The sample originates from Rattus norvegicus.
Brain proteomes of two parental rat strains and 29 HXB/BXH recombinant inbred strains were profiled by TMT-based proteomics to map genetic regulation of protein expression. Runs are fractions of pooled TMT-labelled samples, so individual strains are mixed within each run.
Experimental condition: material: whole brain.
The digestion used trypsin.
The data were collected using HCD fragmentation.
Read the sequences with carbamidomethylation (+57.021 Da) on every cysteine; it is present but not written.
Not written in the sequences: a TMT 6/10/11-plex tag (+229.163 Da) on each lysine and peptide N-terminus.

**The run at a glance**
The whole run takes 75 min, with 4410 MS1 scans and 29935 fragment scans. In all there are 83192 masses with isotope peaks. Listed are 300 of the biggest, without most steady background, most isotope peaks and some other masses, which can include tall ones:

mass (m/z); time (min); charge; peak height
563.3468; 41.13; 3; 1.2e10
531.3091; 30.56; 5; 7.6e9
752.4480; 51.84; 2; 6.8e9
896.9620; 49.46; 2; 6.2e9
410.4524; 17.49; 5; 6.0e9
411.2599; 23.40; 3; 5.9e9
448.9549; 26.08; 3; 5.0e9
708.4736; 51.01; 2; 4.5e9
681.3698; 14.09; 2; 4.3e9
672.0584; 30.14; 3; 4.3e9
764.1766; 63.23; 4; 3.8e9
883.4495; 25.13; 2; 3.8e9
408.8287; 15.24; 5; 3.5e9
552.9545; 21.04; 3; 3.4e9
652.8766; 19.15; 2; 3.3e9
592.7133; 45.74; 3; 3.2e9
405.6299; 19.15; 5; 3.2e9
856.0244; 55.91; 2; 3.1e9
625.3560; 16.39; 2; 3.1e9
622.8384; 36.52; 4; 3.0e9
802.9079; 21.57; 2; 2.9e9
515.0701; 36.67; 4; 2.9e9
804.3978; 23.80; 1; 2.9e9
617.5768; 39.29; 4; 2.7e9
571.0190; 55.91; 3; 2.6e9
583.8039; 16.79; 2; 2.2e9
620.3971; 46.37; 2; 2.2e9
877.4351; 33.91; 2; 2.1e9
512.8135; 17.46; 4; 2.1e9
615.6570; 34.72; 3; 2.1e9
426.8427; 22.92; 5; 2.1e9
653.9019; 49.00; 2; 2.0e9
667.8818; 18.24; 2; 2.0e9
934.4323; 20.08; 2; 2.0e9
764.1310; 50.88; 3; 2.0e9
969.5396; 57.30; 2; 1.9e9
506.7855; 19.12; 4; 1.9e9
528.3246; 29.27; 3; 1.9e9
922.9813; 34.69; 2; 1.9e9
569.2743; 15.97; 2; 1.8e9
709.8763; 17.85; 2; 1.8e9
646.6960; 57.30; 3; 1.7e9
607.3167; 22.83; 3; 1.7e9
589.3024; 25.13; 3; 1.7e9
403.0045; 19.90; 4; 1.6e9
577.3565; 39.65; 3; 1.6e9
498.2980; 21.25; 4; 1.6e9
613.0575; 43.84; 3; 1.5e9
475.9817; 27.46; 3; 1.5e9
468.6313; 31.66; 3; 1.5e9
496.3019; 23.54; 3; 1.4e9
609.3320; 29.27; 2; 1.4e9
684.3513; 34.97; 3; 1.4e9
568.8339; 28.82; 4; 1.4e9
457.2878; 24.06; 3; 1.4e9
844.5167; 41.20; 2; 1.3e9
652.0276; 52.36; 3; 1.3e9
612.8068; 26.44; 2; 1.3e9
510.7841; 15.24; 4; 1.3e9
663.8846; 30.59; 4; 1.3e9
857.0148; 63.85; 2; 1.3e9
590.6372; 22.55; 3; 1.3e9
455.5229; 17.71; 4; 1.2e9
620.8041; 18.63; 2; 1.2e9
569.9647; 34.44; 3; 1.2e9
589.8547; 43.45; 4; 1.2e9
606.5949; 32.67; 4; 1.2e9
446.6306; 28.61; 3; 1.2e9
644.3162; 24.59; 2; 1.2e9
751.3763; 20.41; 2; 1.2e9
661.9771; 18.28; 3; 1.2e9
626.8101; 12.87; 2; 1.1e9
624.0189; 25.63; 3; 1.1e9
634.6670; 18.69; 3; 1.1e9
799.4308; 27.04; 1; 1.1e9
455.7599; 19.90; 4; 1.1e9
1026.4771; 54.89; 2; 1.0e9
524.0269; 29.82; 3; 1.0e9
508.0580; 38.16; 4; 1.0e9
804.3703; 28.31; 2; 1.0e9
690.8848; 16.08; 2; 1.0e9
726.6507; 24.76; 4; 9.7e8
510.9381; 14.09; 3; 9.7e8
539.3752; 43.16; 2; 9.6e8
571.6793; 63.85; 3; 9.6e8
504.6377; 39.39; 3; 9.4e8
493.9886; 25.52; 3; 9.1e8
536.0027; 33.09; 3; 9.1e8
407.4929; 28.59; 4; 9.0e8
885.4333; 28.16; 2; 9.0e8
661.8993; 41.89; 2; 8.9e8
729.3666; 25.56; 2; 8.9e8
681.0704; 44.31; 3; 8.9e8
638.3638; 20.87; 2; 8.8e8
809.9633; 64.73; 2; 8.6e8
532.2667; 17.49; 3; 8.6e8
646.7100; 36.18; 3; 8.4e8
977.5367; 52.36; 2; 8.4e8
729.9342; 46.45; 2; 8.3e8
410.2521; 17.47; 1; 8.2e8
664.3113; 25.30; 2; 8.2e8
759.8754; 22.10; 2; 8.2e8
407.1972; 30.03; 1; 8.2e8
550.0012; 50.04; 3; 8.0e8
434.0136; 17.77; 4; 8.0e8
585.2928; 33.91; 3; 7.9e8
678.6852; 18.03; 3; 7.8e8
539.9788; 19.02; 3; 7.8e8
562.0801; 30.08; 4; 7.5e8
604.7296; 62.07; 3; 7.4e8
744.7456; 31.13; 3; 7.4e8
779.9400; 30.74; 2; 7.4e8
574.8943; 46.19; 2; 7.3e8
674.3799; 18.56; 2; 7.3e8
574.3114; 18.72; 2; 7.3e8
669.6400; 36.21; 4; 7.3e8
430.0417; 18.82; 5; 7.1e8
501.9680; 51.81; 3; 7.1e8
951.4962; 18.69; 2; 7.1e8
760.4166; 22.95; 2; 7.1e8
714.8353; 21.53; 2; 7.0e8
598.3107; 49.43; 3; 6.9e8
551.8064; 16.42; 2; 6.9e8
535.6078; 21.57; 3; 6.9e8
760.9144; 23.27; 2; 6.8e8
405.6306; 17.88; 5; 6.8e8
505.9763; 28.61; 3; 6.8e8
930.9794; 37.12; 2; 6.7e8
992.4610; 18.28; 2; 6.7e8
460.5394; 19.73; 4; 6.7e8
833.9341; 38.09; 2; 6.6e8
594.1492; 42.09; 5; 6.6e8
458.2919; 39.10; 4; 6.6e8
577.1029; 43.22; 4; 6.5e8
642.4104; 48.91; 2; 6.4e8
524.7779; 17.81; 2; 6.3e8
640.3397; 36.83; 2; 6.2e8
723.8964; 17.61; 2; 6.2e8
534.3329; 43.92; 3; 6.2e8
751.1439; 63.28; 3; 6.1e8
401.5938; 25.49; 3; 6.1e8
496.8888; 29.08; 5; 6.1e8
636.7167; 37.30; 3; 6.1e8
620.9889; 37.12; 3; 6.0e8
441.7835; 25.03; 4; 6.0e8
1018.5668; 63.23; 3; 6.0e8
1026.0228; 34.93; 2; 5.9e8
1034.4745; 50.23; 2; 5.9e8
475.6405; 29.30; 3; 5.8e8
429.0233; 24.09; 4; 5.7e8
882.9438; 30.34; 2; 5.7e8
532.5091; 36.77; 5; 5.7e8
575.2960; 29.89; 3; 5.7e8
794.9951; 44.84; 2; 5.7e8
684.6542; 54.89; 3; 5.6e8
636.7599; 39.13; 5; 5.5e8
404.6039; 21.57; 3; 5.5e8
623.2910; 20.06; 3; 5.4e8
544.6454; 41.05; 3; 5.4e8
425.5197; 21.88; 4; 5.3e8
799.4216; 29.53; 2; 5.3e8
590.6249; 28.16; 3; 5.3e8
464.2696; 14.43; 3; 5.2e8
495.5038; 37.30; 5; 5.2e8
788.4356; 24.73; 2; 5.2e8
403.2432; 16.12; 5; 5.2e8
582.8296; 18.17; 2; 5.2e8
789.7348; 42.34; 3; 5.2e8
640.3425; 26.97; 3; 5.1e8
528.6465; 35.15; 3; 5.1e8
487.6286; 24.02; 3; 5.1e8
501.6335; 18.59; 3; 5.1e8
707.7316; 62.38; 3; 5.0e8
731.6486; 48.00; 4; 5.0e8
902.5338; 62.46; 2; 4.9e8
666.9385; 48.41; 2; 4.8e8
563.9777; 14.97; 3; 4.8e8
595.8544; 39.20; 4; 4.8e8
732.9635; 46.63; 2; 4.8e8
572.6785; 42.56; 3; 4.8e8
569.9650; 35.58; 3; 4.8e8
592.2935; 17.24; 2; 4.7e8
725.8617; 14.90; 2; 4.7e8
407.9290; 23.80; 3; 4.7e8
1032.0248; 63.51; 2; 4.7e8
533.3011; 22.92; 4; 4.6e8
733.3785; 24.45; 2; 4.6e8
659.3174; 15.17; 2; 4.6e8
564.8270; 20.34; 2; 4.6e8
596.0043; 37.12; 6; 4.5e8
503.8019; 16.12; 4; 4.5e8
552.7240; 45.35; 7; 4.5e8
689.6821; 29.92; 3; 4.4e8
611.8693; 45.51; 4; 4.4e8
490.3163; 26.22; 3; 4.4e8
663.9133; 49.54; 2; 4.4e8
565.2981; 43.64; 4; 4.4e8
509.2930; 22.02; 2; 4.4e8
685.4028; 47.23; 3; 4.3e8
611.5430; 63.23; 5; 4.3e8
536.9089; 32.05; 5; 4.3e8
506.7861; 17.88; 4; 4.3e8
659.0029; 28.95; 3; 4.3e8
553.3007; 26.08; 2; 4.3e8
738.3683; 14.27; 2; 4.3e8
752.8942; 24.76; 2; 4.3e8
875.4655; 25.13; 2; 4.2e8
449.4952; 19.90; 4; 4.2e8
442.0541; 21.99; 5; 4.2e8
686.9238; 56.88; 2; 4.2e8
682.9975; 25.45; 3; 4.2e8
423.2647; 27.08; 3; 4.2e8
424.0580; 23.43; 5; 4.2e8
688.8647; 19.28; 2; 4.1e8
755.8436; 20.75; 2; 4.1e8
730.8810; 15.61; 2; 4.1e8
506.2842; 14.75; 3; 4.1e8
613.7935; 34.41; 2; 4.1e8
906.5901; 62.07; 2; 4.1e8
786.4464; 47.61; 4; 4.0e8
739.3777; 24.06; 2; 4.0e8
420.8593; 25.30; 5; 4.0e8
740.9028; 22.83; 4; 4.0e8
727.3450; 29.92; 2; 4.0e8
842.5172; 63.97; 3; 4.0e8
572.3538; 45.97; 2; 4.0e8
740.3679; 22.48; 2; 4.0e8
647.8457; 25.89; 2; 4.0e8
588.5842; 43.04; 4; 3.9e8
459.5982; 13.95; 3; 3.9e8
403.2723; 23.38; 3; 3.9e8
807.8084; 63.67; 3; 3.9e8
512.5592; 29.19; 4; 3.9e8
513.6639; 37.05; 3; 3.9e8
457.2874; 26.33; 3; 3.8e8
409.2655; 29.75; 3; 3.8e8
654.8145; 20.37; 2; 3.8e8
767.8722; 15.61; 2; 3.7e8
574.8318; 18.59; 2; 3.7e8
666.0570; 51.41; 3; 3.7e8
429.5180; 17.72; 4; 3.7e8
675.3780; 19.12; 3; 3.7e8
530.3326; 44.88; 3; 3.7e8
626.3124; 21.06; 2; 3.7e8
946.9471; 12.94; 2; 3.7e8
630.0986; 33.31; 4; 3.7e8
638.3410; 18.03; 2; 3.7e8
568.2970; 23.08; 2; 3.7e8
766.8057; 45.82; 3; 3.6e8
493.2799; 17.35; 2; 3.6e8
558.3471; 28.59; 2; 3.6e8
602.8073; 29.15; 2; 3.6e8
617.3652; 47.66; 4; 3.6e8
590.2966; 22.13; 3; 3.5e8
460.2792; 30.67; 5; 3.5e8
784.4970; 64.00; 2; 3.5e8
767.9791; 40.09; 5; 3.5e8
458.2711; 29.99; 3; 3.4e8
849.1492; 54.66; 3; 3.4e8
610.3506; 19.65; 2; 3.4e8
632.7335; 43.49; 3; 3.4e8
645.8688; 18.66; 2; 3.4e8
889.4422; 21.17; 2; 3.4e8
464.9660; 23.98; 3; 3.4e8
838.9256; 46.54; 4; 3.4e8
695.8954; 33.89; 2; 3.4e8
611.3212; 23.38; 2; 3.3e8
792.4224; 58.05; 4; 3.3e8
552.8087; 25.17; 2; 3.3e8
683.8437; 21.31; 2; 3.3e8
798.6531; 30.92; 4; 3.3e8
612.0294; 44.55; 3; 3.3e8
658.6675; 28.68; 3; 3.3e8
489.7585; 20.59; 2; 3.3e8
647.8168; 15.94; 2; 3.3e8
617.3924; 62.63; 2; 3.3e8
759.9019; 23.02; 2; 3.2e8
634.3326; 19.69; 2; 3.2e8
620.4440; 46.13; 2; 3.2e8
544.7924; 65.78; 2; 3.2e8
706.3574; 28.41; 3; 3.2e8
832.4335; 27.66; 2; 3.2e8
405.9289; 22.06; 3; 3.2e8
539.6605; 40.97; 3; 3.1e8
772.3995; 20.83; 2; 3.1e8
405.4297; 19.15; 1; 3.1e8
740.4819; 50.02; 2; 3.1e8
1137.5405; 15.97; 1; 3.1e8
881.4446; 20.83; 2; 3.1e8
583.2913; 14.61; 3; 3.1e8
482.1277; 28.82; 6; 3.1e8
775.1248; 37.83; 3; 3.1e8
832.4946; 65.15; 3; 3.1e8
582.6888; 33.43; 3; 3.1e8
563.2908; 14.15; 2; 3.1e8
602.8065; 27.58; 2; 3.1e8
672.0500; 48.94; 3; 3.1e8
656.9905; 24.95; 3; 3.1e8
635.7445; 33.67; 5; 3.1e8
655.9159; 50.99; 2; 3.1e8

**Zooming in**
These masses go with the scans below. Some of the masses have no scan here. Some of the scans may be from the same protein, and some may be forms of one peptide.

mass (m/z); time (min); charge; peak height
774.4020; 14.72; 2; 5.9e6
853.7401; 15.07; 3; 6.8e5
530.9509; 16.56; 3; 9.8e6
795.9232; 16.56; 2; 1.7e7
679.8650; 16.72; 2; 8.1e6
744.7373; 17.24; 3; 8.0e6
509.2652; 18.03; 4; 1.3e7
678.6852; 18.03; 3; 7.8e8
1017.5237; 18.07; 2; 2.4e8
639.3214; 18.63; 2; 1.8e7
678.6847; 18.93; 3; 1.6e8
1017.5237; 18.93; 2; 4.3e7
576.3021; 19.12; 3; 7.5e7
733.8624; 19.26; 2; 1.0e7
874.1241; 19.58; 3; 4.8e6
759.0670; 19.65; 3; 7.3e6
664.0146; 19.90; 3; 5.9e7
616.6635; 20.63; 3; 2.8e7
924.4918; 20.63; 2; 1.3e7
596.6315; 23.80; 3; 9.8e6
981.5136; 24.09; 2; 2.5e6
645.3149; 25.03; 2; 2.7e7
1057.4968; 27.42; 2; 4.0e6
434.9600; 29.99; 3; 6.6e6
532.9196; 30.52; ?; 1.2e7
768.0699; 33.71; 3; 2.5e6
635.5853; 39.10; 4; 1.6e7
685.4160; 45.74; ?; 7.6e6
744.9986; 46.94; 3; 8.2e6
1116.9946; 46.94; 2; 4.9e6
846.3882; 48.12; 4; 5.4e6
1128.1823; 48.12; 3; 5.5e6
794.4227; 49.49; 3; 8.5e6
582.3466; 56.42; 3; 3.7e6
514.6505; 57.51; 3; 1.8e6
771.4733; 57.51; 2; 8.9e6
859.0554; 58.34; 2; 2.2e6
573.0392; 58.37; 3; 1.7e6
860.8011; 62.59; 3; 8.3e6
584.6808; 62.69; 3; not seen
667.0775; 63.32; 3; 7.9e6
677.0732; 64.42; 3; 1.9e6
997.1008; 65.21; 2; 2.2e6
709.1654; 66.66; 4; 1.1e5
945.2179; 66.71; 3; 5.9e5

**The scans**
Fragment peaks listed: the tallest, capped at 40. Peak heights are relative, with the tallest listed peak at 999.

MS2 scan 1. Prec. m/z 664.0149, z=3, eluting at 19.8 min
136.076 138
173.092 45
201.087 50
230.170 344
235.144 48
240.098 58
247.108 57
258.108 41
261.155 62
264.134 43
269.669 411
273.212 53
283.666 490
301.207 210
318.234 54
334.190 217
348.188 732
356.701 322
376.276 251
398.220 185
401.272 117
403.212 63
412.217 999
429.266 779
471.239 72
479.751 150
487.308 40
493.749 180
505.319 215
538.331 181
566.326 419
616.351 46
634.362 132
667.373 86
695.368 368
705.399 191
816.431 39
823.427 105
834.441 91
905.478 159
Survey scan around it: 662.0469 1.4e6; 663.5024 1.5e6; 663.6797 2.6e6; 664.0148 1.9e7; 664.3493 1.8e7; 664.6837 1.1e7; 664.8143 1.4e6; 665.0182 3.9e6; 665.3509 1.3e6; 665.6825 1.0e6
Ranking:
* AQHEQYVAEAEEK: 0.99
From: CAP-Gly domain-containing linker protein 2 (Clip2, O55156)
Fragment matches: y1 376.276, y2 505.319, y3 634.362, y4 705.399, y5 834.441, y6 905.478, b1 301.207, b2 429.266, b3 566.326, b3^2 283.666, b4 695.368, b4^2 348.188, b5 823.427, b5^2 412.217, b6^2 493.749, y2-H2O 487.308, y3-H2O 616.351, y5-H2O 816.431, b5-H2O^2 403.212, a1 273.212, a2 401.272, a3 538.331, a4 667.373, internal-AE-CO 173.092, internal-AE 201.087, internal-EQ-H2O 240.098, internal-EQ 258.108, immonium Y 136.076, whole tag 230.170

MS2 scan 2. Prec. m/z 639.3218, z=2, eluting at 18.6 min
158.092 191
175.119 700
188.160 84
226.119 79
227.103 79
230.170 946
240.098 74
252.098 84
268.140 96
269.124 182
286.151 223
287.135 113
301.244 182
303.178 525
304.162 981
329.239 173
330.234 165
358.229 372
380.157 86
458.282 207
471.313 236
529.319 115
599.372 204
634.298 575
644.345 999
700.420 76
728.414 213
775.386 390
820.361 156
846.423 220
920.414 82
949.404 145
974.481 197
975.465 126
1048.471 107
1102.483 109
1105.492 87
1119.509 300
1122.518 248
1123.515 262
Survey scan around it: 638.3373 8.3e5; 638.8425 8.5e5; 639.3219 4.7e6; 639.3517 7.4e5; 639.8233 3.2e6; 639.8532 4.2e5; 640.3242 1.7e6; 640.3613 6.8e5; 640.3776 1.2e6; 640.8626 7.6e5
Ranking:
* VEADMAEQR: 0.99
From: Small ribosomal subunit protein uS5m (Mrps5, D3ZYT2)
Fragment matches: y1 175.119, y2 303.178, y5 634.298, y7 820.361, y8 949.404, b1 329.239, b2 458.282, b3 529.319, b4 644.345, b5 775.386, b6 846.423, b7 975.465, y1-NH3 158.092, y2-NH3 286.151, a1 301.244, whole tag 230.170

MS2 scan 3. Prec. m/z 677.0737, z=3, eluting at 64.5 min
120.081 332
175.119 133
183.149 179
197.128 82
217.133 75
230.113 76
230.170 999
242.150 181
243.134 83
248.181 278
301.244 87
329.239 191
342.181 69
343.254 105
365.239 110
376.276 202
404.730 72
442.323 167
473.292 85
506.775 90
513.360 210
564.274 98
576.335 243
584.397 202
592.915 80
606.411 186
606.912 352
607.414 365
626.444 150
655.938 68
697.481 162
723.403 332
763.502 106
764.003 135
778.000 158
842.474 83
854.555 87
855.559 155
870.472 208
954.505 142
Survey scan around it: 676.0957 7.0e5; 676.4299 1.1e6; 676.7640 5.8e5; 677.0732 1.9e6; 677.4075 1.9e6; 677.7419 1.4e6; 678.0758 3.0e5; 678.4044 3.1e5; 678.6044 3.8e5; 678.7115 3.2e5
Ranking:
* ILAGIPAPIYFGALIDR: 0.90
From: Solute carrier organic anion transporter family member 1A4 (Slco1a4, O35913)
Fragment matches: y1 175.119, y8 954.505, b1 343.254, b4 584.397, b5 697.481, immonium F 120.081, whole tag 230.170

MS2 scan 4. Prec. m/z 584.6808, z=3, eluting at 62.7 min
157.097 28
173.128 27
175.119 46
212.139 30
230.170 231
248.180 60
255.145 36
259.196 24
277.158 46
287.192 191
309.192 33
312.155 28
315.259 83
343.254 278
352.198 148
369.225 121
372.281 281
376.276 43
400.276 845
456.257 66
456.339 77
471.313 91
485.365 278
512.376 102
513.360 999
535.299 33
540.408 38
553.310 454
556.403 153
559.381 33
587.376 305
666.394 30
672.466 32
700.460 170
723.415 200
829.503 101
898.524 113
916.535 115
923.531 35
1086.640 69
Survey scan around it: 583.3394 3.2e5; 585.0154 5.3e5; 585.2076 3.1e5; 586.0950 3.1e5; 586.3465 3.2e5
Ranking:
* IPFLESLGLPSPPR: 0.99
From: Isoform 3 of Electrogenic sodium bicarbonate cotransporter 1 (Slc4a4, Q9JI66-3) (or a close relative)
Fragment matches: y1 175.119, y3 369.225, y4 456.257, y5 553.310, y5^2 277.158, y6 666.394, y7 723.415, y9 923.531, b1 343.254, b3 587.376, b4 700.460, b5 829.503, b6 916.535, b8 1086.640, y2-NH3 255.145, y3-NH3 352.198, y5-H2O 535.299, b6-H2O 898.524, a1 315.259, a3 559.381, a4 672.466, whole tag 230.170

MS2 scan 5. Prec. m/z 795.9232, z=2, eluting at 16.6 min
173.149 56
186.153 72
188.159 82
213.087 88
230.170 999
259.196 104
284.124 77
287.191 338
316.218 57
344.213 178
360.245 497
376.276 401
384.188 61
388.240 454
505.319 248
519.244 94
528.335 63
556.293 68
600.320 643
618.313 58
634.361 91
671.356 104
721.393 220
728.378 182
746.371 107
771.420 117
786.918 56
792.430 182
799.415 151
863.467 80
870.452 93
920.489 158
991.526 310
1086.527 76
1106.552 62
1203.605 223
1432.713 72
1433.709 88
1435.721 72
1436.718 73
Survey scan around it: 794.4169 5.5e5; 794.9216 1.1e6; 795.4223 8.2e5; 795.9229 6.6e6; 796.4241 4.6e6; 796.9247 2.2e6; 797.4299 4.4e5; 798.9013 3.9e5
Ranking:
* GTPDAGAASEEK: 0.99
From: Eukaryotic translation initiation factor 5B (Eif5b, B2GUV7)
Fragment matches: y1 376.276, y2 505.319, y3 634.361, y4 721.393, y5 792.430, y6 863.467, y7 920.489, y8 991.526, y9 1106.552, y10 1203.605, b1 287.191, b2 388.240, b4 600.320, b5 671.356, b6 728.378, b7 799.415, b8 870.452, b10 1086.527, a1 259.196, a2 360.245, a7 771.420, prec-H2O^2 786.918, internal-PD 213.087, internal-PDA 284.124, whole tag 230.170

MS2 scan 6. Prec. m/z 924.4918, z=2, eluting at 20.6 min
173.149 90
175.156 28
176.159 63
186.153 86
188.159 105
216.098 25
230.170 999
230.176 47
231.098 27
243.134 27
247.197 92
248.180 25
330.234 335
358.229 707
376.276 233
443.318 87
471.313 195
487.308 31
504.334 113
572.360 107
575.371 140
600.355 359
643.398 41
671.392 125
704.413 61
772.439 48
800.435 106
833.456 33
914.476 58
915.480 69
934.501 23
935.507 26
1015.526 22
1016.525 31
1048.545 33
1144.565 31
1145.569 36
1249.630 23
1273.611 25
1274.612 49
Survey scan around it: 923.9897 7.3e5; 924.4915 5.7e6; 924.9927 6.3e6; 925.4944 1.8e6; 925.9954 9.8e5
Ranking:
* QLEAENTEEAQK: 0.99
From: Family with sequence similarity 114, member A2 (Fam114a2, A0ABK0LAK6)
Fragment matches: y1 376.276, y2 504.334, y3 575.371, y4 704.413, y5 833.456, y6 934.501, y7 1048.545, b1 358.229, b2 471.313, b3 600.355, b4 671.392, b5 800.435, b6 914.476, b7 1015.526, b8 1144.565, b9 1273.611, y2-NH3 487.308, a1 330.234, a2 443.318, a3 572.360, a4 643.398, a5 772.439, prec-H2O^2 915.480, internal-NT 216.098, internal-TE 231.098, internal-LE 243.134, whole tag 230.170, y6 13C 935.507, b8 13C 1145.569

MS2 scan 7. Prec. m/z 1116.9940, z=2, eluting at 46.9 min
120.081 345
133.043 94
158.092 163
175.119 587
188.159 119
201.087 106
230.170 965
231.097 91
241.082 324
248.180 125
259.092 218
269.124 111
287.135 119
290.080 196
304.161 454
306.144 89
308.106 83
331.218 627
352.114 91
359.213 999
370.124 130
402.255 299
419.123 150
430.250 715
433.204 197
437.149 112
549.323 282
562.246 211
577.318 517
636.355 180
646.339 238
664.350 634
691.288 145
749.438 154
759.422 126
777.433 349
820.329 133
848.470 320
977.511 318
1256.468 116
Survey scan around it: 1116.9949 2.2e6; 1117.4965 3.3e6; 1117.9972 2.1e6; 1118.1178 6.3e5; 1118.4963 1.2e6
Ranking:
* EAFSLAEFCEEEEEER: 0.99
From: Family with sequence similarity 114, member A2 (Fam114a2, A0ABK0LAK6)
Fragment matches: y1 175.119, y2 304.161, y3 433.204, y4 562.246, y5 691.288, y6 820.329, y9 1256.468, b1 359.213, b2 430.250, b3 577.318, b4 664.350, b5 777.433, b6 848.470, b7 977.511, y1-NH3 158.092, y2-NH3 287.135, b4-H2O 646.339, b5-H2O 759.422, a1 331.218, a2 402.255, a3 549.323, a4 636.355, a5 749.438, internal-AE 201.087, internal-EE-CO 231.097, internal-EE-H2O 241.082, internal-EE 259.092, internal-CE 290.080, internal-AFS 306.144, internal-FC 308.106, internal-CEE 419.123, internal-EFC 437.149, immonium F 120.081, immonium C(cam) 133.043, whole tag 230.170

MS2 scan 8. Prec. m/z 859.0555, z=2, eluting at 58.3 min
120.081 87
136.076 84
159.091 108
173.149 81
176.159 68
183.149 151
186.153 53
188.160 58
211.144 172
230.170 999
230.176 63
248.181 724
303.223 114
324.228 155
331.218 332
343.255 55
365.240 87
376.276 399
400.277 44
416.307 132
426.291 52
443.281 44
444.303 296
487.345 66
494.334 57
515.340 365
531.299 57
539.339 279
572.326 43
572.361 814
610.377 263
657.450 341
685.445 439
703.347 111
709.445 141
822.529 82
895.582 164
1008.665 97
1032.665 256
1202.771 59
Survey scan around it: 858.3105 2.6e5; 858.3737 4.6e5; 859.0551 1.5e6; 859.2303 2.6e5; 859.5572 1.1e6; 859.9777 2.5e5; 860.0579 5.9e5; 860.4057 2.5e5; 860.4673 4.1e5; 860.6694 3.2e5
Ranking:
* TLAGLPLLVAYK: 0.99
From: Eukaryotic translation initiation factor 5B (Eif5b, B2GUV7)
Fragment matches: y1 376.276, y2 539.339, y3 610.377, y4 709.445, y5 822.529, y7 1032.665, y9 1202.771, b1 331.218, b2 444.303, b3 515.340, b4 572.361, b5 685.445, b7 895.582, b8 1008.665, b2-H2O 426.291, a1 303.223, a2 416.307, a3 487.345, a5 657.450, internal-LP-CO 183.149, internal-LP 211.144, internal-LPL 324.228, internal-PLLVA 494.334, immonium Y 136.076, whole tag 230.170

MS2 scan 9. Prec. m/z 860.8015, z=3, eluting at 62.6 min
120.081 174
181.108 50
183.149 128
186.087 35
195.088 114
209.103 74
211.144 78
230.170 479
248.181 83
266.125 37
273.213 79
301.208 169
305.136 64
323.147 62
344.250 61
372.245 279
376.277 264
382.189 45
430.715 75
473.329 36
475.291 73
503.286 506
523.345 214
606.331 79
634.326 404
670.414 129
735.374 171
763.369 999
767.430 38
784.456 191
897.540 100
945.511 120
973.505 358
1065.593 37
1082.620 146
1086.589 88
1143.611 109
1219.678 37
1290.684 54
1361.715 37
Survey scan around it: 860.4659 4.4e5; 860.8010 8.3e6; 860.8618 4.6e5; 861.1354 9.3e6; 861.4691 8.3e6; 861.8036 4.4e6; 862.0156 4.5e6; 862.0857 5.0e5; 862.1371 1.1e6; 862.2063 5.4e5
Ranking:
* AAMMEPLIGFAHGQINFFK: 0.99
From: DCC-interacting protein 13-beta (Appl2, B4F779)
Fragment matches: y1 376.277, y2 523.345, y3 670.414, y4 784.456, y5 897.540, y7 1082.620, y8 1219.678, b1 301.208, b2 372.245, b3 503.286, b4 634.326, b5 763.369, b7 973.505, b8 1086.589, b9 1143.611, b10 1290.684, b11 1361.715, y4-NH3 767.430, y7-NH3 1065.593, a1 273.213, a2 344.250, a3 475.291, a4 606.331, a5 735.374, a7 945.511, internal-AH-CO 181.108, internal-PL-CO 183.149, internal-GQ 186.087, internal-HG 195.088, internal-AH 209.103, internal-PL 211.144, internal-AHG 266.125, internal-HGQ 323.147, immonium F 120.081, whole tag 230.170

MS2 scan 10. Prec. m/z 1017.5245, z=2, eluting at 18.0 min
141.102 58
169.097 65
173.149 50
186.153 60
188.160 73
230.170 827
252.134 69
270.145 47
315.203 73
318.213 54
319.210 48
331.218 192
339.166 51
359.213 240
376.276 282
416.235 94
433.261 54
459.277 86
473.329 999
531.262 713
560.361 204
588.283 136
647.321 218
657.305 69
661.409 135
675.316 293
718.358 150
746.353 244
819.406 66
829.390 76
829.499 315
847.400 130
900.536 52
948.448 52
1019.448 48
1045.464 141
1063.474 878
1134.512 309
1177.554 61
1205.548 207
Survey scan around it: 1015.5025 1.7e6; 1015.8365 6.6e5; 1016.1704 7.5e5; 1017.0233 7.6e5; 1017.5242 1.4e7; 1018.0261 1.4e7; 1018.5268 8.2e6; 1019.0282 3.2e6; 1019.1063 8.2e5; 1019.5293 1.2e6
Ranking:
* EGDGSATTDAAPATSPK: 0.99
From: Neuromodulin (Gap43, P07936)
Fragment matches: y1 376.276, y2 473.329, y3 560.361, y4 661.409, y6 829.499, y7 900.536, b1 359.213, b2 416.235, b3 531.262, b4 588.283, b5 675.316, b6 746.353, b7 847.400, b8 948.448, b9 1063.474, b10 1134.512, b11 1205.548, b5-H2O 657.305, b7-H2O 829.390, b9-H2O 1045.464, a1 331.218, a5 647.321, a6 718.358, a7 819.406, a11 1177.554, internal-AP-CO 141.102, internal-AP 169.097, internal-PAT-H2O 252.134, internal-PAT 270.145, whole tag 230.170

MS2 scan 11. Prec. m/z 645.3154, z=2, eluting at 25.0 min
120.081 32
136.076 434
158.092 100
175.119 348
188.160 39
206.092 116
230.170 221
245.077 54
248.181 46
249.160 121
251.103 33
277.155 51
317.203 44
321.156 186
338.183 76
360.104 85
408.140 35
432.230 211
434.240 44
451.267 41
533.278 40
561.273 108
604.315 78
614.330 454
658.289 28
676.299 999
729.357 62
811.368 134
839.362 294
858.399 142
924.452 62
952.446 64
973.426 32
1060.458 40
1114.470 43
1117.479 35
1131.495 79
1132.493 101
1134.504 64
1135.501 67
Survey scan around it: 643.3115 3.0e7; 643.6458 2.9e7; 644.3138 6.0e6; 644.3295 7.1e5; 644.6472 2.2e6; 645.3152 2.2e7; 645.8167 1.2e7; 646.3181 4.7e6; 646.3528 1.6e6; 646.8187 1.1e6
Ranking:
* SDEDYLYR: 0.99
From: NADPH--cytochrome P450 reductase (Por, P00388)
Fragment matches: y1 175.119, y2 338.183, y3 451.267, y4 614.330, y5 729.357, y6 858.399, y7 973.426, b1 317.203, b2 432.230, b3 561.273, b4 676.299, b5 839.362, b6 952.446, y1-NH3 158.092, y2-NH3 321.156, y3-NH3 434.240, b4-H2O 658.289, a3 533.278, a5 811.368, a6 924.452, internal-DE 245.077, internal-YL-CO 249.160, internal-YL 277.155, internal-DED 360.104, internal-EDY 408.140, immonium Y 136.076, whole tag 230.170

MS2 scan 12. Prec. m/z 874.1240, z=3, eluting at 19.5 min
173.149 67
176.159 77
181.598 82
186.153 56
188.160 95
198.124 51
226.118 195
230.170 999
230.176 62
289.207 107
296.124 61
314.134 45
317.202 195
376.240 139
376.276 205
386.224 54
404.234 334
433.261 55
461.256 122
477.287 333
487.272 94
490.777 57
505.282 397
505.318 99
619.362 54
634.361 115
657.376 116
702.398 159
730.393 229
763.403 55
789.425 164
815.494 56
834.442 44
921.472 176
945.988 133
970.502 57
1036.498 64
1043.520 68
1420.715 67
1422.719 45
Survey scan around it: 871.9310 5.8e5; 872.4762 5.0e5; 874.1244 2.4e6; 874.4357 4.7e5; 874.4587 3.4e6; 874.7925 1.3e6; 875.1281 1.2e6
Ranking:
* SSTPQPSEPSKDSAEEEK: 0.99
From: DDHD domain containing 1 (Ddhd1, A0A8I5ZSB2)
Fragment matches: y1 376.276, y2 505.318, y3 634.361, y4 763.403, y5 834.442, y6 921.472, y7 1036.498, y10^2 789.425, y13^2 945.988, b1 317.202, b2 404.234, b3 505.282, b5 730.393, b8 1043.520, b2-H2O 386.224, b3-H2O 487.272, a1 289.207, a2 376.240, a3 477.287, a5 702.398, internal-PQ-CO 198.124, internal-PQ 226.118, internal-PSE-H2O 296.124, internal-PSE 314.134, internal-PSKD 657.376, whole tag 230.170

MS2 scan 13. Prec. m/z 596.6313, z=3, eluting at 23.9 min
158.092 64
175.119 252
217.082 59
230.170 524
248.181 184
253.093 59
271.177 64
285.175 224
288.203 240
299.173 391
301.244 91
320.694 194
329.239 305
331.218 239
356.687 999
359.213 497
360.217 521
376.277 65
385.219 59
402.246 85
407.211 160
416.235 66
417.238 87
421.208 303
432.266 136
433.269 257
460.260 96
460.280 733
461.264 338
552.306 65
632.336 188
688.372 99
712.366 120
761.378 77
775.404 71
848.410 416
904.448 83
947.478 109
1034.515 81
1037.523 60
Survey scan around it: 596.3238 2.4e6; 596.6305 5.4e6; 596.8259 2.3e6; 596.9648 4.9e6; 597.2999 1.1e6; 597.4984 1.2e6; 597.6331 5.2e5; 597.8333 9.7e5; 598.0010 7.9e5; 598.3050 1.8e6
Ranking:
* VMHDEVSETENIR: 0.99
From: Ras-specific guanine nucleotide-releasing factor 1 (Rasgrf1, P28818)
Fragment matches: y1 175.119, y2 288.203, y3 402.246, y5 632.336, y6 761.378, y7 848.410, y8 947.478, b1 329.239, b2 460.280, b3^2 299.173, b4 712.366, b4^2 356.687, b5^2 421.208, y1-NH3 158.092, y2-NH3 271.177, y3-NH3 385.219, a1 301.244, internal-SE 217.082, internal-HD 253.093, whole tag 230.170

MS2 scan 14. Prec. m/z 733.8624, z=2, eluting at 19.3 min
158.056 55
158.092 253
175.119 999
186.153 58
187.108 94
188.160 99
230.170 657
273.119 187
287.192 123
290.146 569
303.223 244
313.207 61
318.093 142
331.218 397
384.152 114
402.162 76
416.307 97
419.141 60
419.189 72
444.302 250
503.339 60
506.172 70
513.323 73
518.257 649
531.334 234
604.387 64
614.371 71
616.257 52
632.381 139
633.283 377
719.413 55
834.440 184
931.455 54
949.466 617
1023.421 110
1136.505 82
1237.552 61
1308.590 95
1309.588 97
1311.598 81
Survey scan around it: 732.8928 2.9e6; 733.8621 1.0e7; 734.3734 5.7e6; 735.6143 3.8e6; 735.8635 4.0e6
Ranking:
* TLSTSDDVEDR: 0.99
From: Exocyst complex component 4 (Exoc4, Q62824)
Fragment matches: y1 175.119, y2 290.146, y3 419.189, y4 518.257, y5 633.283, y9 1023.421, y10 1136.505, b1 331.218, b2 444.302, b3 531.334, b4 632.381, b5 719.413, b6 834.440, b7 949.466, y1-NH3 158.092, y2-NH3 273.119, y3-NH3 402.162, y5-NH3 616.257, b3-H2O 513.323, b4-H2O 614.371, b7-H2O 931.455, a1 303.223, a2 416.307, a3 503.339, a4 604.387, internal-SDD 318.093, internal-TSDD 419.141, whole tag 230.170

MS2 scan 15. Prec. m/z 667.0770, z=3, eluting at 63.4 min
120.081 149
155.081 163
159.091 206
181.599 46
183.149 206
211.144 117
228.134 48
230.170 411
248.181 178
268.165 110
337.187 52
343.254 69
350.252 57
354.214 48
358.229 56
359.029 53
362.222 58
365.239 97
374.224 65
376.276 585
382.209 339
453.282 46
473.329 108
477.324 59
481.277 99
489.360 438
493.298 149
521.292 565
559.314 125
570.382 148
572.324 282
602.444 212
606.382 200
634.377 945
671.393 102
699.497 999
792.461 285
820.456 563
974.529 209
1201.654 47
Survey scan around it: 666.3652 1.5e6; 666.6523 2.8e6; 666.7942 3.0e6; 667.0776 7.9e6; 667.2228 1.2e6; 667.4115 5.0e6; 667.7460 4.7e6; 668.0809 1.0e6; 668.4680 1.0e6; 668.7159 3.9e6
Ranking:
* SGFLWPGLNVPLIK: 0.99
From: Small ribosomal subunit protein uS5m (Mrps5, D3ZYT2)
Fragment matches: y1 376.276, y2 489.360, y3 602.444, y4 699.497, y4^2 350.252, b2 374.224, b3 521.292, b4 634.377, b5 820.456, b7 974.529, b9 1201.654, a3 493.298, a4 606.382, a5 792.461, internal-PG 155.081, internal-PL-CO 183.149, internal-PL 211.144, internal-LN 228.134, internal-PGL 268.165, internal-PGLN 382.209, internal-PGLNV 481.277, immonium F 120.081, immonium W 159.091, whole tag 230.170

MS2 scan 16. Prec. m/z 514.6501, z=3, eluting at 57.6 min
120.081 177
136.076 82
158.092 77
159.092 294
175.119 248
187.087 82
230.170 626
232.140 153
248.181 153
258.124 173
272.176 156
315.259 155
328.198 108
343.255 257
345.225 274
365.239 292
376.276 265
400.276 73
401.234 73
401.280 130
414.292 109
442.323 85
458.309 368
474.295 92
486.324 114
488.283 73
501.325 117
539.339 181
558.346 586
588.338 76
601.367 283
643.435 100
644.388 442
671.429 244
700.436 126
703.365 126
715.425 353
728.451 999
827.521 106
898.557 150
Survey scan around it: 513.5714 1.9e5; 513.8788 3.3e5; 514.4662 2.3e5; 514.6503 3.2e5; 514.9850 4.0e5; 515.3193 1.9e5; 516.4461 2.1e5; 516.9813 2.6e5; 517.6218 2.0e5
Ranking:
* IASGLGVAWIIGR: 0.99
From: Microsomal glutathione S-transferase 3 (Mgst3, D4ADS4)
Fragment matches: y1 175.119, y2 232.140, y3 345.225, y4 458.309, y5 644.388, y6 715.425, b1 343.255, b2 414.292, b3 501.325, b4 558.346, b5 671.429, b6 728.451, b7 827.521, b8 898.557, y1-NH3 158.092, y3-NH3 328.198, a1 315.259, a5 643.435, internal-AW 258.124, immonium W 159.092, whole tag 230.170

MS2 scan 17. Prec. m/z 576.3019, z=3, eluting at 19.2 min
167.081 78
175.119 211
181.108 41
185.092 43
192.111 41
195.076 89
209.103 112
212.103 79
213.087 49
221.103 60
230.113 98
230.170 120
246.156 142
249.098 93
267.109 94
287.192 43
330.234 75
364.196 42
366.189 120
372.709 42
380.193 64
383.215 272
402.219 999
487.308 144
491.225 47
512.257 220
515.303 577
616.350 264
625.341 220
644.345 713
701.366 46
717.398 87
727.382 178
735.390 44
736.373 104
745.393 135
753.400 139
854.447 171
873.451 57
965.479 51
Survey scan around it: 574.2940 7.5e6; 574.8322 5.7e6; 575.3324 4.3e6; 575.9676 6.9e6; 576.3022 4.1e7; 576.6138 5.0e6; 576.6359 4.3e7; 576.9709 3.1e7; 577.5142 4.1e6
Ranking:
* GDLETQTQLEHAR: 0.99
From: CAP-Gly domain-containing linker protein 2 (Clip2, O55156)
Fragment matches: y1 175.119, y2 246.156, y3 383.215, y3^2 192.111, y4 512.257, y5 625.341, y6 753.400, y7 854.447, b1 287.192, b2 402.219, b3 515.303, b4 644.345, b5 745.393, b6 873.451, y3-NH3 366.189, y6-H2O 735.390, y6-NH3 736.373, y8-NH3 965.479, b5-H2O 727.382, a3 487.308, a4 616.350, a5 717.398, internal-HA-CO 181.108, internal-HA 209.103, internal-TQ-H2O 212.103, internal-TQ 230.113, internal-EH-H2O 249.098, internal-EH 267.109, internal-LEH 380.193, whole tag 230.170

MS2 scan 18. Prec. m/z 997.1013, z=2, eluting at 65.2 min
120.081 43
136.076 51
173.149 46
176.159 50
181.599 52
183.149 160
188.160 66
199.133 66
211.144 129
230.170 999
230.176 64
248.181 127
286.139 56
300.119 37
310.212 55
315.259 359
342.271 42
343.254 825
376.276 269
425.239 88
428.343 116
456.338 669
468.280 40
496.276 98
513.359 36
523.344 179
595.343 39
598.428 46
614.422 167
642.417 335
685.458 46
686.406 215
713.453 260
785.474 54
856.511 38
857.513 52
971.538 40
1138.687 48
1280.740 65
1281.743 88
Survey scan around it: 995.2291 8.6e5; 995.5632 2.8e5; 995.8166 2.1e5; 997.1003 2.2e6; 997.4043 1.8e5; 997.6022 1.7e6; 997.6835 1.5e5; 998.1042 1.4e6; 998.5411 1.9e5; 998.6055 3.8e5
Ranking:
* LLWAPLVDAVYFK: 0.99
From: Acetyl-coenzyme A transporter 1 (Slc33a1, Q6AYY8)
Fragment matches: y1 376.276, y2 523.344, y3 686.406, y4 785.474, y5 856.511, y6 971.538, y9 1280.740, b1 343.254, b2 456.338, b3 642.417, b4 713.453, a1 315.259, a2 428.343, a3 614.422, a4 685.458, internal-PL-CO 183.149, internal-PL 211.144, internal-VDA 286.139, internal-PLV 310.212, internal-PLVD 425.239, internal-PLVDA 496.276, internal-PLVDAV 595.343, immonium F 120.081, immonium Y 136.076, whole tag 230.170, y9 13C 1281.743

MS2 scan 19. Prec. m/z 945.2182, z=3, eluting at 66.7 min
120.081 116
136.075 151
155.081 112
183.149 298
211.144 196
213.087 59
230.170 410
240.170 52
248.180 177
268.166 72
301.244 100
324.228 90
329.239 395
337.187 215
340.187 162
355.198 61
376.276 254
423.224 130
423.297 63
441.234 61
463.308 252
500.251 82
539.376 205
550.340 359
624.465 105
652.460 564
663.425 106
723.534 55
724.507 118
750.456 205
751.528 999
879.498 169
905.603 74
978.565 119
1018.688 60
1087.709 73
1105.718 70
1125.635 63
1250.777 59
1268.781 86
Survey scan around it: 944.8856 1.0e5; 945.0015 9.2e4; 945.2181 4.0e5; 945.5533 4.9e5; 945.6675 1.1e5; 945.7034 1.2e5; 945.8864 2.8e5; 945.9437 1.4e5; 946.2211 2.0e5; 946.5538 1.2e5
Ranking:
* VPLLVPGLSYPLETFVESLSSK: 0.99
From: BBSome complex member BBS1 (Bbs1, A6HZ05)
Fragment matches: y1 376.276, y2 463.308, y3 550.340, y4 663.425, y5 750.456, y6 879.498, y7 978.565, y8 1125.635, b1 329.239, b3 539.376, b4 652.460, b5 751.528, b7 905.603, b8 1018.688, b9 1105.718, b10 1268.781, b9-H2O 1087.709, b10-H2O 1250.777, a1 301.244, a4 624.465, a5 723.534, internal-PG 155.081, internal-PL-CO 183.149, internal-PL 211.144, internal-PGL 268.166, internal-PLL 324.228, internal-PLE 340.187, internal-PGLS 355.198, internal-PLLV 423.297, internal-PLET 441.234, immonium F 120.081, immonium Y 136.075, whole tag 230.170

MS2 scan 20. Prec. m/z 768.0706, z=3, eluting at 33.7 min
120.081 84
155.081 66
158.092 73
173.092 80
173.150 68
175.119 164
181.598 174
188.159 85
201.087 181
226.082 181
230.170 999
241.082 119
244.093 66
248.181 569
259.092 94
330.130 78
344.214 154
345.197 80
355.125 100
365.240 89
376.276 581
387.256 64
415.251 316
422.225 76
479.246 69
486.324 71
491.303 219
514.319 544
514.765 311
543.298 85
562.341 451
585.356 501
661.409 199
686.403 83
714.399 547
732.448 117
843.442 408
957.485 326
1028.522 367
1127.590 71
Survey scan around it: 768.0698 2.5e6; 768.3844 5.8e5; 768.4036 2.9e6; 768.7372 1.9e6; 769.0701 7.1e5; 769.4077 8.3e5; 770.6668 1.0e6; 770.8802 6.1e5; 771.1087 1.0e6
Ranking:
* NAVAEENAVAEENAVADK: 0.99
From: Outer kinetochore KNL1 complex subunit ZWINT (Zwint, Q8VIL3)
Fragment matches: y1 376.276, y2 491.303, y3 562.341, y4 661.409, y5 732.448, b1 344.214, b2 415.251, b3 514.319, b4 585.356, b5 714.399, b6 843.442, b7 957.485, b8 1028.522, b9 1127.590, a2 387.256, a3 486.324, a5 686.403, internal-AE-CO 173.092, internal-AE 201.087, internal-EN-H2O 226.082, internal-EE-H2O 241.082, internal-EN 244.093, internal-EE 259.092, internal-AEE 330.130, whole tag 230.170

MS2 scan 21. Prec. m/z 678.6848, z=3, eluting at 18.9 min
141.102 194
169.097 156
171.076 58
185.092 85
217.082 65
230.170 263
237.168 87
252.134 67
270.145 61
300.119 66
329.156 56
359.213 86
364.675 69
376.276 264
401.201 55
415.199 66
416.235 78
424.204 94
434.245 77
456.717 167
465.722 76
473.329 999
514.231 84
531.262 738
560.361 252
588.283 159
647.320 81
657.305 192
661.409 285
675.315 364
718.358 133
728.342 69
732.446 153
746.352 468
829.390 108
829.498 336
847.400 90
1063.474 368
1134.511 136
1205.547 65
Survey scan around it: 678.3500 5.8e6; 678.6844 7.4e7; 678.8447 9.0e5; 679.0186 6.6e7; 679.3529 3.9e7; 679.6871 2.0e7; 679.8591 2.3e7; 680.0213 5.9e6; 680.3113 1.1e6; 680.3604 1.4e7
Same neutral mass as scan 10, in a different charge state. Shared peaks include that scan's b9, b10, b11, y1, y2, y3, y4 and y6.
Ranking:
* EGDGSATTDAAPATSPK: 0.99
From: Neuromodulin (Gap43, P07936)
Fragment matches: y1 376.276, y2 473.329, y2^2 237.168, y3 560.361, y4 661.409, y5 732.446, y6 829.498, b1 359.213, b2 416.235, b3 531.262, b4 588.283, b5 675.315, b6 746.352, b7 847.400, b9 1063.474, b10 1134.511, b11 1205.547, b5-H2O 657.305, b6-H2O 728.342, b7-H2O 829.390, a5 647.320, a6 718.358, internal-AP-CO 141.102, internal-AP 169.097, internal-SP 185.092, internal-TD 217.082, internal-PAT-H2O 252.134, internal-PAT 270.145, whole tag 230.170

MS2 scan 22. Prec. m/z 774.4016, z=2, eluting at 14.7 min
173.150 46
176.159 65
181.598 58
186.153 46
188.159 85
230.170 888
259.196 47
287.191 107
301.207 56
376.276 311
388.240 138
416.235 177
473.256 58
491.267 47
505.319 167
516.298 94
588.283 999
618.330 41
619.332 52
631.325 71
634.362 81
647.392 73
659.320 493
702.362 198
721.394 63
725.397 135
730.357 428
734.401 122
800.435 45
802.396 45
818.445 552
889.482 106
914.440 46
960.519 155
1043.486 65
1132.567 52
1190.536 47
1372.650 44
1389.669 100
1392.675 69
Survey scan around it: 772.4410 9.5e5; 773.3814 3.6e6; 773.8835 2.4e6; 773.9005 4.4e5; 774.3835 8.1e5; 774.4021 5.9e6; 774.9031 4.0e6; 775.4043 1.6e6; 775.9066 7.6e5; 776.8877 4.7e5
Ranking:
* GEGDAAPSEEK: 0.99
From: Neuromodulin (Gap43, P07936)
Fragment matches: y1 376.276, y2 505.319, y3 634.362, y4 721.394, y5 818.445, y6 889.482, y7 960.519, y9 1132.567, b1 287.191, b2 416.235, b3 473.256, b4 588.283, b5 659.320, b6 730.357, b8 914.440, b9 1043.486, y5-H2O 800.435, a1 259.196, a2 388.240, a5 631.325, a6 702.362, whole tag 230.170

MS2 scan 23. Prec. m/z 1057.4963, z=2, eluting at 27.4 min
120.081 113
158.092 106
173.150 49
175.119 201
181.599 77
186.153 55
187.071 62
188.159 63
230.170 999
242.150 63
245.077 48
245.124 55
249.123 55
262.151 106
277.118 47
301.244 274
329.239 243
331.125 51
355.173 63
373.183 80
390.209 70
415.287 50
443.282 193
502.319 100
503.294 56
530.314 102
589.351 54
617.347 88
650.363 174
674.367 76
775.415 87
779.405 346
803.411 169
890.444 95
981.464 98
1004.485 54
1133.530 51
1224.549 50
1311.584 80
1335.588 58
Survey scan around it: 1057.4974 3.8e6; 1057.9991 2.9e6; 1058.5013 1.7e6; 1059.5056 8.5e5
Ranking:
* VNSSGESGGESDEFLQSR: 0.99
From: Eukaryotic translation initiation factor 5B (Eif5b, B2GUV7)
Fragment matches: y1 175.119, y2 262.151, y3 390.209, y4 503.294, y5 650.363, y6 779.405, y8 981.464, y11 1224.549, y12 1311.584, b1 329.239, b2 443.282, b3 530.314, b4 617.347, b5 674.367, b6 803.411, b7 890.444, b9 1004.485, b10 1133.530, b12 1335.588, y1-NH3 158.092, y2-NH3 245.124, y3-NH3 373.183, a1 301.244, a2 415.287, a3 502.319, a4 589.351, a6 775.415, internal-GE 187.071, internal-LQ 242.150, internal-DE 245.077, internal-EF-CO 249.123, internal-EF 277.118, internal-GESG 331.125, immonium F 120.081, whole tag 230.170

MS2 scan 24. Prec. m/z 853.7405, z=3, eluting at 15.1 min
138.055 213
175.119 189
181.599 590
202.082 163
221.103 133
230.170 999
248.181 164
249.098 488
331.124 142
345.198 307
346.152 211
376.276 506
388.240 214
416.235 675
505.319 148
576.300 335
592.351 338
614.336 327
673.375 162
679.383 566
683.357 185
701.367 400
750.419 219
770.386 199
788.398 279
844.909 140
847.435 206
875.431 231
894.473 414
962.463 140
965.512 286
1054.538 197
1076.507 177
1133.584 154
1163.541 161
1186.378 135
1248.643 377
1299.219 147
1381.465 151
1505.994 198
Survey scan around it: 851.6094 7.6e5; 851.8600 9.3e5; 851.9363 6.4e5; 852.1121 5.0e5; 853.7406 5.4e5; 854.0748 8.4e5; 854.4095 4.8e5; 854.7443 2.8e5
Ranking:
* DAPTSSSSNSTSNEASGASSEK: 0.99
From: Zinc finger and BTB domain-containing protein 11 (Zbtb11, D3ZDP9)
Fragment matches: y1 376.276, y2 505.319, y3 592.351, y4 679.383, y5 750.419, y7 894.473, y8 965.512, b1 345.198, b2 416.235, b4 614.336, b5 701.367, b6 788.398, b7 875.431, b8 962.463, b9 1076.507, b10 1163.541, b5-H2O 683.357, b6-H2O 770.386, a2 388.240, a5 673.375, a7 847.435, internal-SN 202.082, internal-SNE 331.124, whole tag 230.170

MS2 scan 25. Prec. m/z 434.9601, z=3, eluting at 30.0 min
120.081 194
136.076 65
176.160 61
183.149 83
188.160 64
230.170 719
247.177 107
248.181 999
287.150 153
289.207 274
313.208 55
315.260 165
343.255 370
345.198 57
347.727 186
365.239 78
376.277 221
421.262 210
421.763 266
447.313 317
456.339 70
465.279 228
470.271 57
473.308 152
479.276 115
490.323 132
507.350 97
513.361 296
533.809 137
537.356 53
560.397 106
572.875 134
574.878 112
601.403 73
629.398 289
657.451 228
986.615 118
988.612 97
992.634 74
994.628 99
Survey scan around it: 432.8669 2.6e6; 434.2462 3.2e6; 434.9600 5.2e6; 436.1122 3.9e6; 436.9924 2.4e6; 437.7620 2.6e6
Ranking:
* IFRPLAK: 0.99
From: Growth differentiation factor 1 (Cers1, Q1HL14)
Fragment matches: y1 376.277, y2 447.313, y3 560.397, y4 657.451, b1 343.255, b2 490.323, b3-NH3 629.398, a1 315.260, immonium F 120.081, whole tag 230.170

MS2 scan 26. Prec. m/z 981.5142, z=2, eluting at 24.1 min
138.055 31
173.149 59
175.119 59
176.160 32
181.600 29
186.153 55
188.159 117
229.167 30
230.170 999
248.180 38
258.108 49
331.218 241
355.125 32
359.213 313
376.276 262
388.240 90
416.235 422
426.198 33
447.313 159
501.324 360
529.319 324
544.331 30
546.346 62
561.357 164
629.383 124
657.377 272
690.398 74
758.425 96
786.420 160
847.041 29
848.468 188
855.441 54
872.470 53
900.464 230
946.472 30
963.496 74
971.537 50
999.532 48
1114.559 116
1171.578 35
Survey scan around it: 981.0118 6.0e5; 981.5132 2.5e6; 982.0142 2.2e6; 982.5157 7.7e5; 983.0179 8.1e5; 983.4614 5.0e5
Ranking:
* EGLQENVDGTENAK: 0.99
From: Solute carrier organic anion transporter family member 1A4 (Slco1a4, O35913) (or a close relative)
Fragment matches: y1 376.276, y2 447.313, y3 561.357, y4 690.398, y6 848.468, y7 963.496, b1 359.213, b2 416.235, b3 529.319, b4 657.377, b5 786.420, b6 900.464, b7 999.532, b8 1114.559, b9 1171.578, y3-NH3 544.331, y7-NH3 946.472, a1 331.218, a2 388.240, a3 501.324, a4 629.383, a5 758.425, a6 872.470, a7 971.537, internal-QE 258.108, whole tag 230.170

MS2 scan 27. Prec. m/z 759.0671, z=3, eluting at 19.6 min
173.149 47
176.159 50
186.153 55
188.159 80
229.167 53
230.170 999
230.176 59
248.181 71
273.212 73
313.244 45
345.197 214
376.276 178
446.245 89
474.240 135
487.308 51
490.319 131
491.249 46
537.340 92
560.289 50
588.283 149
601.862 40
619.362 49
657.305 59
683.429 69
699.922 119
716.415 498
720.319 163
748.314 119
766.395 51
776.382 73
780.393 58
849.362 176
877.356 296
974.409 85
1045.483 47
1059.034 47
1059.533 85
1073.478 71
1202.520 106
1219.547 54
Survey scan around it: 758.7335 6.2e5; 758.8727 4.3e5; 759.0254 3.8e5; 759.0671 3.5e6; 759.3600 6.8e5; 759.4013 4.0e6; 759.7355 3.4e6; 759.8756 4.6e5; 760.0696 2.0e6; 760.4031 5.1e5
Ranking:
* DENCEPVEKPENK: 0.99
From: Family with sequence similarity 114, member A2 (Fam114a2, A0ABK0LAK6)
Fragment matches: y1 376.276, y2 490.319, y3 619.362, y4 716.415, y5^2 537.340, y6^2 601.862, y8^2 699.922, b1 345.197, b2 474.240, b3 588.283, b4 748.314, b5 877.356, b6 974.409, b7 1073.478, b8 1202.520, b9^2 780.393, a2 446.245, a3 560.289, a4 720.319, a5 849.362, a7 1045.483, internal-EK 487.308, internal-PVEK 683.429, whole tag 230.170

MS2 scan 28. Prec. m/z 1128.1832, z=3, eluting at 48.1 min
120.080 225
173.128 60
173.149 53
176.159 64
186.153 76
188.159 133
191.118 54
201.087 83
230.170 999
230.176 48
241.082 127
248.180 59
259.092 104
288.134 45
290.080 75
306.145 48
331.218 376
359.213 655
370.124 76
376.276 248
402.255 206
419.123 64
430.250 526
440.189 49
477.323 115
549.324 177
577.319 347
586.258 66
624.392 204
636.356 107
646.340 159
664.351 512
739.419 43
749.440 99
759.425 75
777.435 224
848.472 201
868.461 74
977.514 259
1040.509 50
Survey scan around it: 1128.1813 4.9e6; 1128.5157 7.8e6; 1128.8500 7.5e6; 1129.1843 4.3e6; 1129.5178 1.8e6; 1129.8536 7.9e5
Against scan 7, the neutral mass is about 1149.55 Da heavier. Recurring here: scan 7's b1, b2, b3, b4, b5, b6 and b7.
Ranking:
* EAFSLAEFCEEEEEERQGDEDFTK: 0.99
From: Family with sequence similarity 114, member A2 (Fam114a2, A0ABK0LAK6)
Fragment matches: y1 376.276, y2 477.323, y3 624.392, y4 739.419, y5 868.461, y7 1040.509, b1 359.213, b2 430.250, b3 577.319, b4 664.351, b5 777.435, b6 848.472, b7 977.514, b4-H2O 646.340, b5-H2O 759.425, a1 331.218, a2 402.255, a3 549.324, a4 636.356, a5 749.440, internal-AE 201.087, internal-EE-H2O 241.082, internal-EE 259.092, internal-AFS-H2O 288.134, internal-CE 290.080, internal-AFS 306.145, internal-CEE 419.123, immonium F 120.080, whole tag 230.170

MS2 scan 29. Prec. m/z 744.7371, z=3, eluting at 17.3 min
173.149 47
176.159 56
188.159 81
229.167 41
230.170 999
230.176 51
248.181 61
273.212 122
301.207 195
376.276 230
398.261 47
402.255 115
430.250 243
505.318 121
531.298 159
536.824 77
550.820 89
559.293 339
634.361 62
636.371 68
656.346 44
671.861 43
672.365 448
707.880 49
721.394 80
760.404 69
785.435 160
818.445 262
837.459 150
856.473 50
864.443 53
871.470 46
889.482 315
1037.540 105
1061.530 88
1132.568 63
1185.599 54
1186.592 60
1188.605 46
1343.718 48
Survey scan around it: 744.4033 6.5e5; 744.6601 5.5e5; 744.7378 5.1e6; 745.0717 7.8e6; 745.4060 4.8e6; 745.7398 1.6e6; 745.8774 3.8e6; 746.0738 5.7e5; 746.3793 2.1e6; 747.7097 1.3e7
Ranking:
* AEEPSKAGDAPSEEK: 0.99
From: Neuromodulin (Gap43, P07936)
Fragment matches: y1 376.276, y2 505.318, y3 634.361, y4 721.394, y5 818.445, y6 889.482, y8 1061.530, y9 1132.568, y12^2 837.459, b1 301.207, b2 430.250, b3 559.293, b4 656.346, b6^2 550.820, b9 1343.718, b9^2 672.365, b10^2 707.880, b13^2 864.443, y6-H2O 871.470, a1 273.212, a2 402.255, a3 531.298, internal-PSKAGD 785.435, whole tag 230.170

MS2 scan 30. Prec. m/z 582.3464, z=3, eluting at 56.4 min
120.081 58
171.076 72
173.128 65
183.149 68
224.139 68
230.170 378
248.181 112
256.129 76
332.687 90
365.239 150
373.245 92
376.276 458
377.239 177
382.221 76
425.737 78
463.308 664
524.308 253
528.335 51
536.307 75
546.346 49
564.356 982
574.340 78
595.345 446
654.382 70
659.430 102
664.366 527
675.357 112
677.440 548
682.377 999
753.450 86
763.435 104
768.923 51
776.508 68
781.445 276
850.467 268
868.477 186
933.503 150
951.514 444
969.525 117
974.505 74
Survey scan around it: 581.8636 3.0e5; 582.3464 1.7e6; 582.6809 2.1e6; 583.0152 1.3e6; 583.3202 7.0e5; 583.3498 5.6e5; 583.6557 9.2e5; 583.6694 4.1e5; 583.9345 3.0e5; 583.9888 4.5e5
Ranking:
* FFASVSTVLTSK: 0.99
From: a variant or close relative of Hemoglobin subunit alpha-1/2 (Hba1, P01946)
Fragment matches: y1 376.276, y2 463.308, y3 564.356, y4 677.440, y5 776.508, b1 377.239, b2 524.308, b3 595.345, b4 682.377, b5 781.445, b6 868.477, b7 969.525, y3-H2O 546.346, y4-H2O 659.430, b4-H2O 664.366, b5-H2O 763.435, b6-H2O 850.467, b7-H2O 951.514, a4 654.382, a5 753.450, immonium F 120.081, whole tag 230.170

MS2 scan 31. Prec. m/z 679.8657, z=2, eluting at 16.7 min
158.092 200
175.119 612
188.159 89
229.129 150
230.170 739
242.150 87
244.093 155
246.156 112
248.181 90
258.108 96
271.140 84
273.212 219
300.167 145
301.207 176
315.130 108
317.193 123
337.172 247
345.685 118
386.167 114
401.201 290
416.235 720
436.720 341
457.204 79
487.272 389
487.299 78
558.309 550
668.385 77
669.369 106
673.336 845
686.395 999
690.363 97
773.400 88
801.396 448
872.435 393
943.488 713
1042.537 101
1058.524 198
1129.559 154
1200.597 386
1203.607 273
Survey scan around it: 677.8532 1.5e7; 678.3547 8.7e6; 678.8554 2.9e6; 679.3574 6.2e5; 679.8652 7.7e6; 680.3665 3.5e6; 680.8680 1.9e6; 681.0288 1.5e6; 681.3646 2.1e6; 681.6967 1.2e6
Ranking:
* ADAADQAAVAAR: 0.99
From: Junctophilin (Jph1, A6JF93)
Fragment matches: y1 175.119, y2 246.156, y3 317.193, y5 487.299, y7 686.395, y10 943.488, y11 1058.524, b1 301.207, b2 416.235, b3 487.272, b4 558.309, b5 673.336, b6 801.396, b7 872.435, b9 1042.537, y1-NH3 158.092, y2-NH3 229.129, y3-NH3 300.167, y7-NH3 669.369, a1 273.212, a6 773.400, internal-AAV 242.150, internal-DQ 244.093, internal-DAA 258.108, internal-QAA 271.140, internal-ADQ 315.130, internal-AADQ 386.167, whole tag 230.170

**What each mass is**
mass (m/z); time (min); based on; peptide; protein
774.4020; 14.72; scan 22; GEGDAAPSEEK; Gap43
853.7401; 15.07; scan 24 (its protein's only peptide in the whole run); DAPTSSSSNSTSNEASGASSEK; Zbtb11 (rests on one peptide)
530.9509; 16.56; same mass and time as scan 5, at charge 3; GTPDAGAASEEK; Eif5b
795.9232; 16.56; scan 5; GTPDAGAASEEK; Eif5b
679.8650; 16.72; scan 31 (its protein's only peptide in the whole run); ADAADQAAVAAR; Jph1 (rests on one peptide)
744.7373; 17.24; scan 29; AEEPSKAGDAPSEEK; Gap43
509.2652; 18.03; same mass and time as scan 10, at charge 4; EGDGSATTDAAPATSPK; Gap43
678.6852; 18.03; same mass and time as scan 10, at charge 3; EGDGSATTDAAPATSPK; Gap43
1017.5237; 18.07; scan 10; EGDGSATTDAAPATSPK; Gap43
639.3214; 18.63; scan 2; VEADMAEQR; Mrps5
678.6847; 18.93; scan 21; EGDGSATTDAAPATSPK; Gap43
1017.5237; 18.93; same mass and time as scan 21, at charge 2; EGDGSATTDAAPATSPK; Gap43
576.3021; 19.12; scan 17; GDLETQTQLEHAR; Clip2
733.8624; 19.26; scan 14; TLSTSDDVEDR; Exoc4
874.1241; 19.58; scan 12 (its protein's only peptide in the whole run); SSTPQPSEPSKDSAEEEK; Ddhd1 (rests on one peptide)
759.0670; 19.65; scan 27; DENCEPVEKPENK; Fam114a2
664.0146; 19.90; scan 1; AQHEQYVAEAEEK; Clip2
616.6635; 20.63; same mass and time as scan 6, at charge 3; QLEAENTEEAQK; Fam114a2
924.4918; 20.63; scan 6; QLEAENTEEAQK; Fam114a2
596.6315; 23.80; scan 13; VMHDEVSETENIR; Rasgrf1
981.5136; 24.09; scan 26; EGLQENVDGTENAK; Slco1a4 (or a close relative)
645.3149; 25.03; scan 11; SDEDYLYR; Por
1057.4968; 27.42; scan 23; VNSSGESGGESDEFLQSR; Eif5b
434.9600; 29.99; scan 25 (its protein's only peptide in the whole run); IFRPLAK; Cers1 (rests on one peptide)
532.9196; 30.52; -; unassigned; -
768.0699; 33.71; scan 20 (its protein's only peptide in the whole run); NAVAEENAVAEENAVADK; Zwint (rests on one peptide)
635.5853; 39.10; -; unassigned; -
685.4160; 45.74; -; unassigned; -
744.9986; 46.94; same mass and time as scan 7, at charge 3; EAFSLAEFCEEEEEER; Fam114a2
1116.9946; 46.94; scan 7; EAFSLAEFCEEEEEER; Fam114a2
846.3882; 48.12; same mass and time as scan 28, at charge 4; EAFSLAEFCEEEEEERQGDEDFTK; Fam114a2
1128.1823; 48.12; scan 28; EAFSLAEFCEEEEEERQGDEDFTK; Fam114a2
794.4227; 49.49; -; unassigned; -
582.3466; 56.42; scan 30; FFASVSTVLTSK; a variant or close relative of Hba1
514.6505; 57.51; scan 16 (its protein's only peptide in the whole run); IASGLGVAWIIGR; Mgst3 (rests on one peptide)
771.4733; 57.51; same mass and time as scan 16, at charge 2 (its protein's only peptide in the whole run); IASGLGVAWIIGR; Mgst3 (rests on one peptide)
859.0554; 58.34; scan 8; TLAGLPLLVAYK; Eif5b
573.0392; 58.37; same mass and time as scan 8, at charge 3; TLAGLPLLVAYK; Eif5b
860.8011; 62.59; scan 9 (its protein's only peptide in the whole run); AAMMEPLIGFAHGQINFFK; Appl2 (rests on one peptide)
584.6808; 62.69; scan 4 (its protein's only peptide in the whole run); IPFLESLGLPSPPR; Slc4a4 (or a close relative) (rests on one peptide)
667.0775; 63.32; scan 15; SGFLWPGLNVPLIK; Mrps5
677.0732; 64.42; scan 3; ILAGIPAPIYFGALIDR; Slco1a4
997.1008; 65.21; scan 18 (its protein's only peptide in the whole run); LLWAPLVDAVYFK; Slc33a1 (rests on one peptide)
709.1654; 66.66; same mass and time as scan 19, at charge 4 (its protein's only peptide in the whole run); VPLLVPGLSYPLETFVESLSSK; Bbs1 (rests on one peptide)
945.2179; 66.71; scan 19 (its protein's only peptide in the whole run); VPLLVPGLSYPLETFVESLSSK; Bbs1 (rests on one peptide)

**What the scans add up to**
- Scans 1 and 17: 2 peptides of CAP-Gly domain-containing linker protein 2 (Clip2, O55156). These scans cover residues 402-414 and 458-470 of its 1046 residues.
- Scans 2 and 15: 2 peptides of Small ribosomal subunit protein uS5m (Mrps5, D3ZYT2). These scans cover residues 139-152 and 170-178 of its 432 residues.
- Scans 3 and 26: 2 peptides of Solute carrier organic anion transporter family member 1A4 (Slco1a4, O35913). These scans cover residues 272-285 and 556-572 of its 661 residues. 1 of the peptides could also come from a close relative.
- Scans 5, 8 and 23: 3 peptides of Eukaryotic translation initiation factor 5B (Eif5b, B2GUV7). These scans cover residues 181-198, 286-297 and 937-948 of its 1216 residues.
- Scans 6, 7, 27 and 28: 4 peptides of Family with sequence similarity 114, member A2 (Fam114a2, A0ABK0LAK6). These scans cover residues 29-41, 286-309 and 355-366 of its 499 residues.
- Scans 10, 21, 22 and 29: 3 peptides of Neuromodulin (Gap43, P07936). These scans cover residues 82-113 and 115-125 of its 226 residues.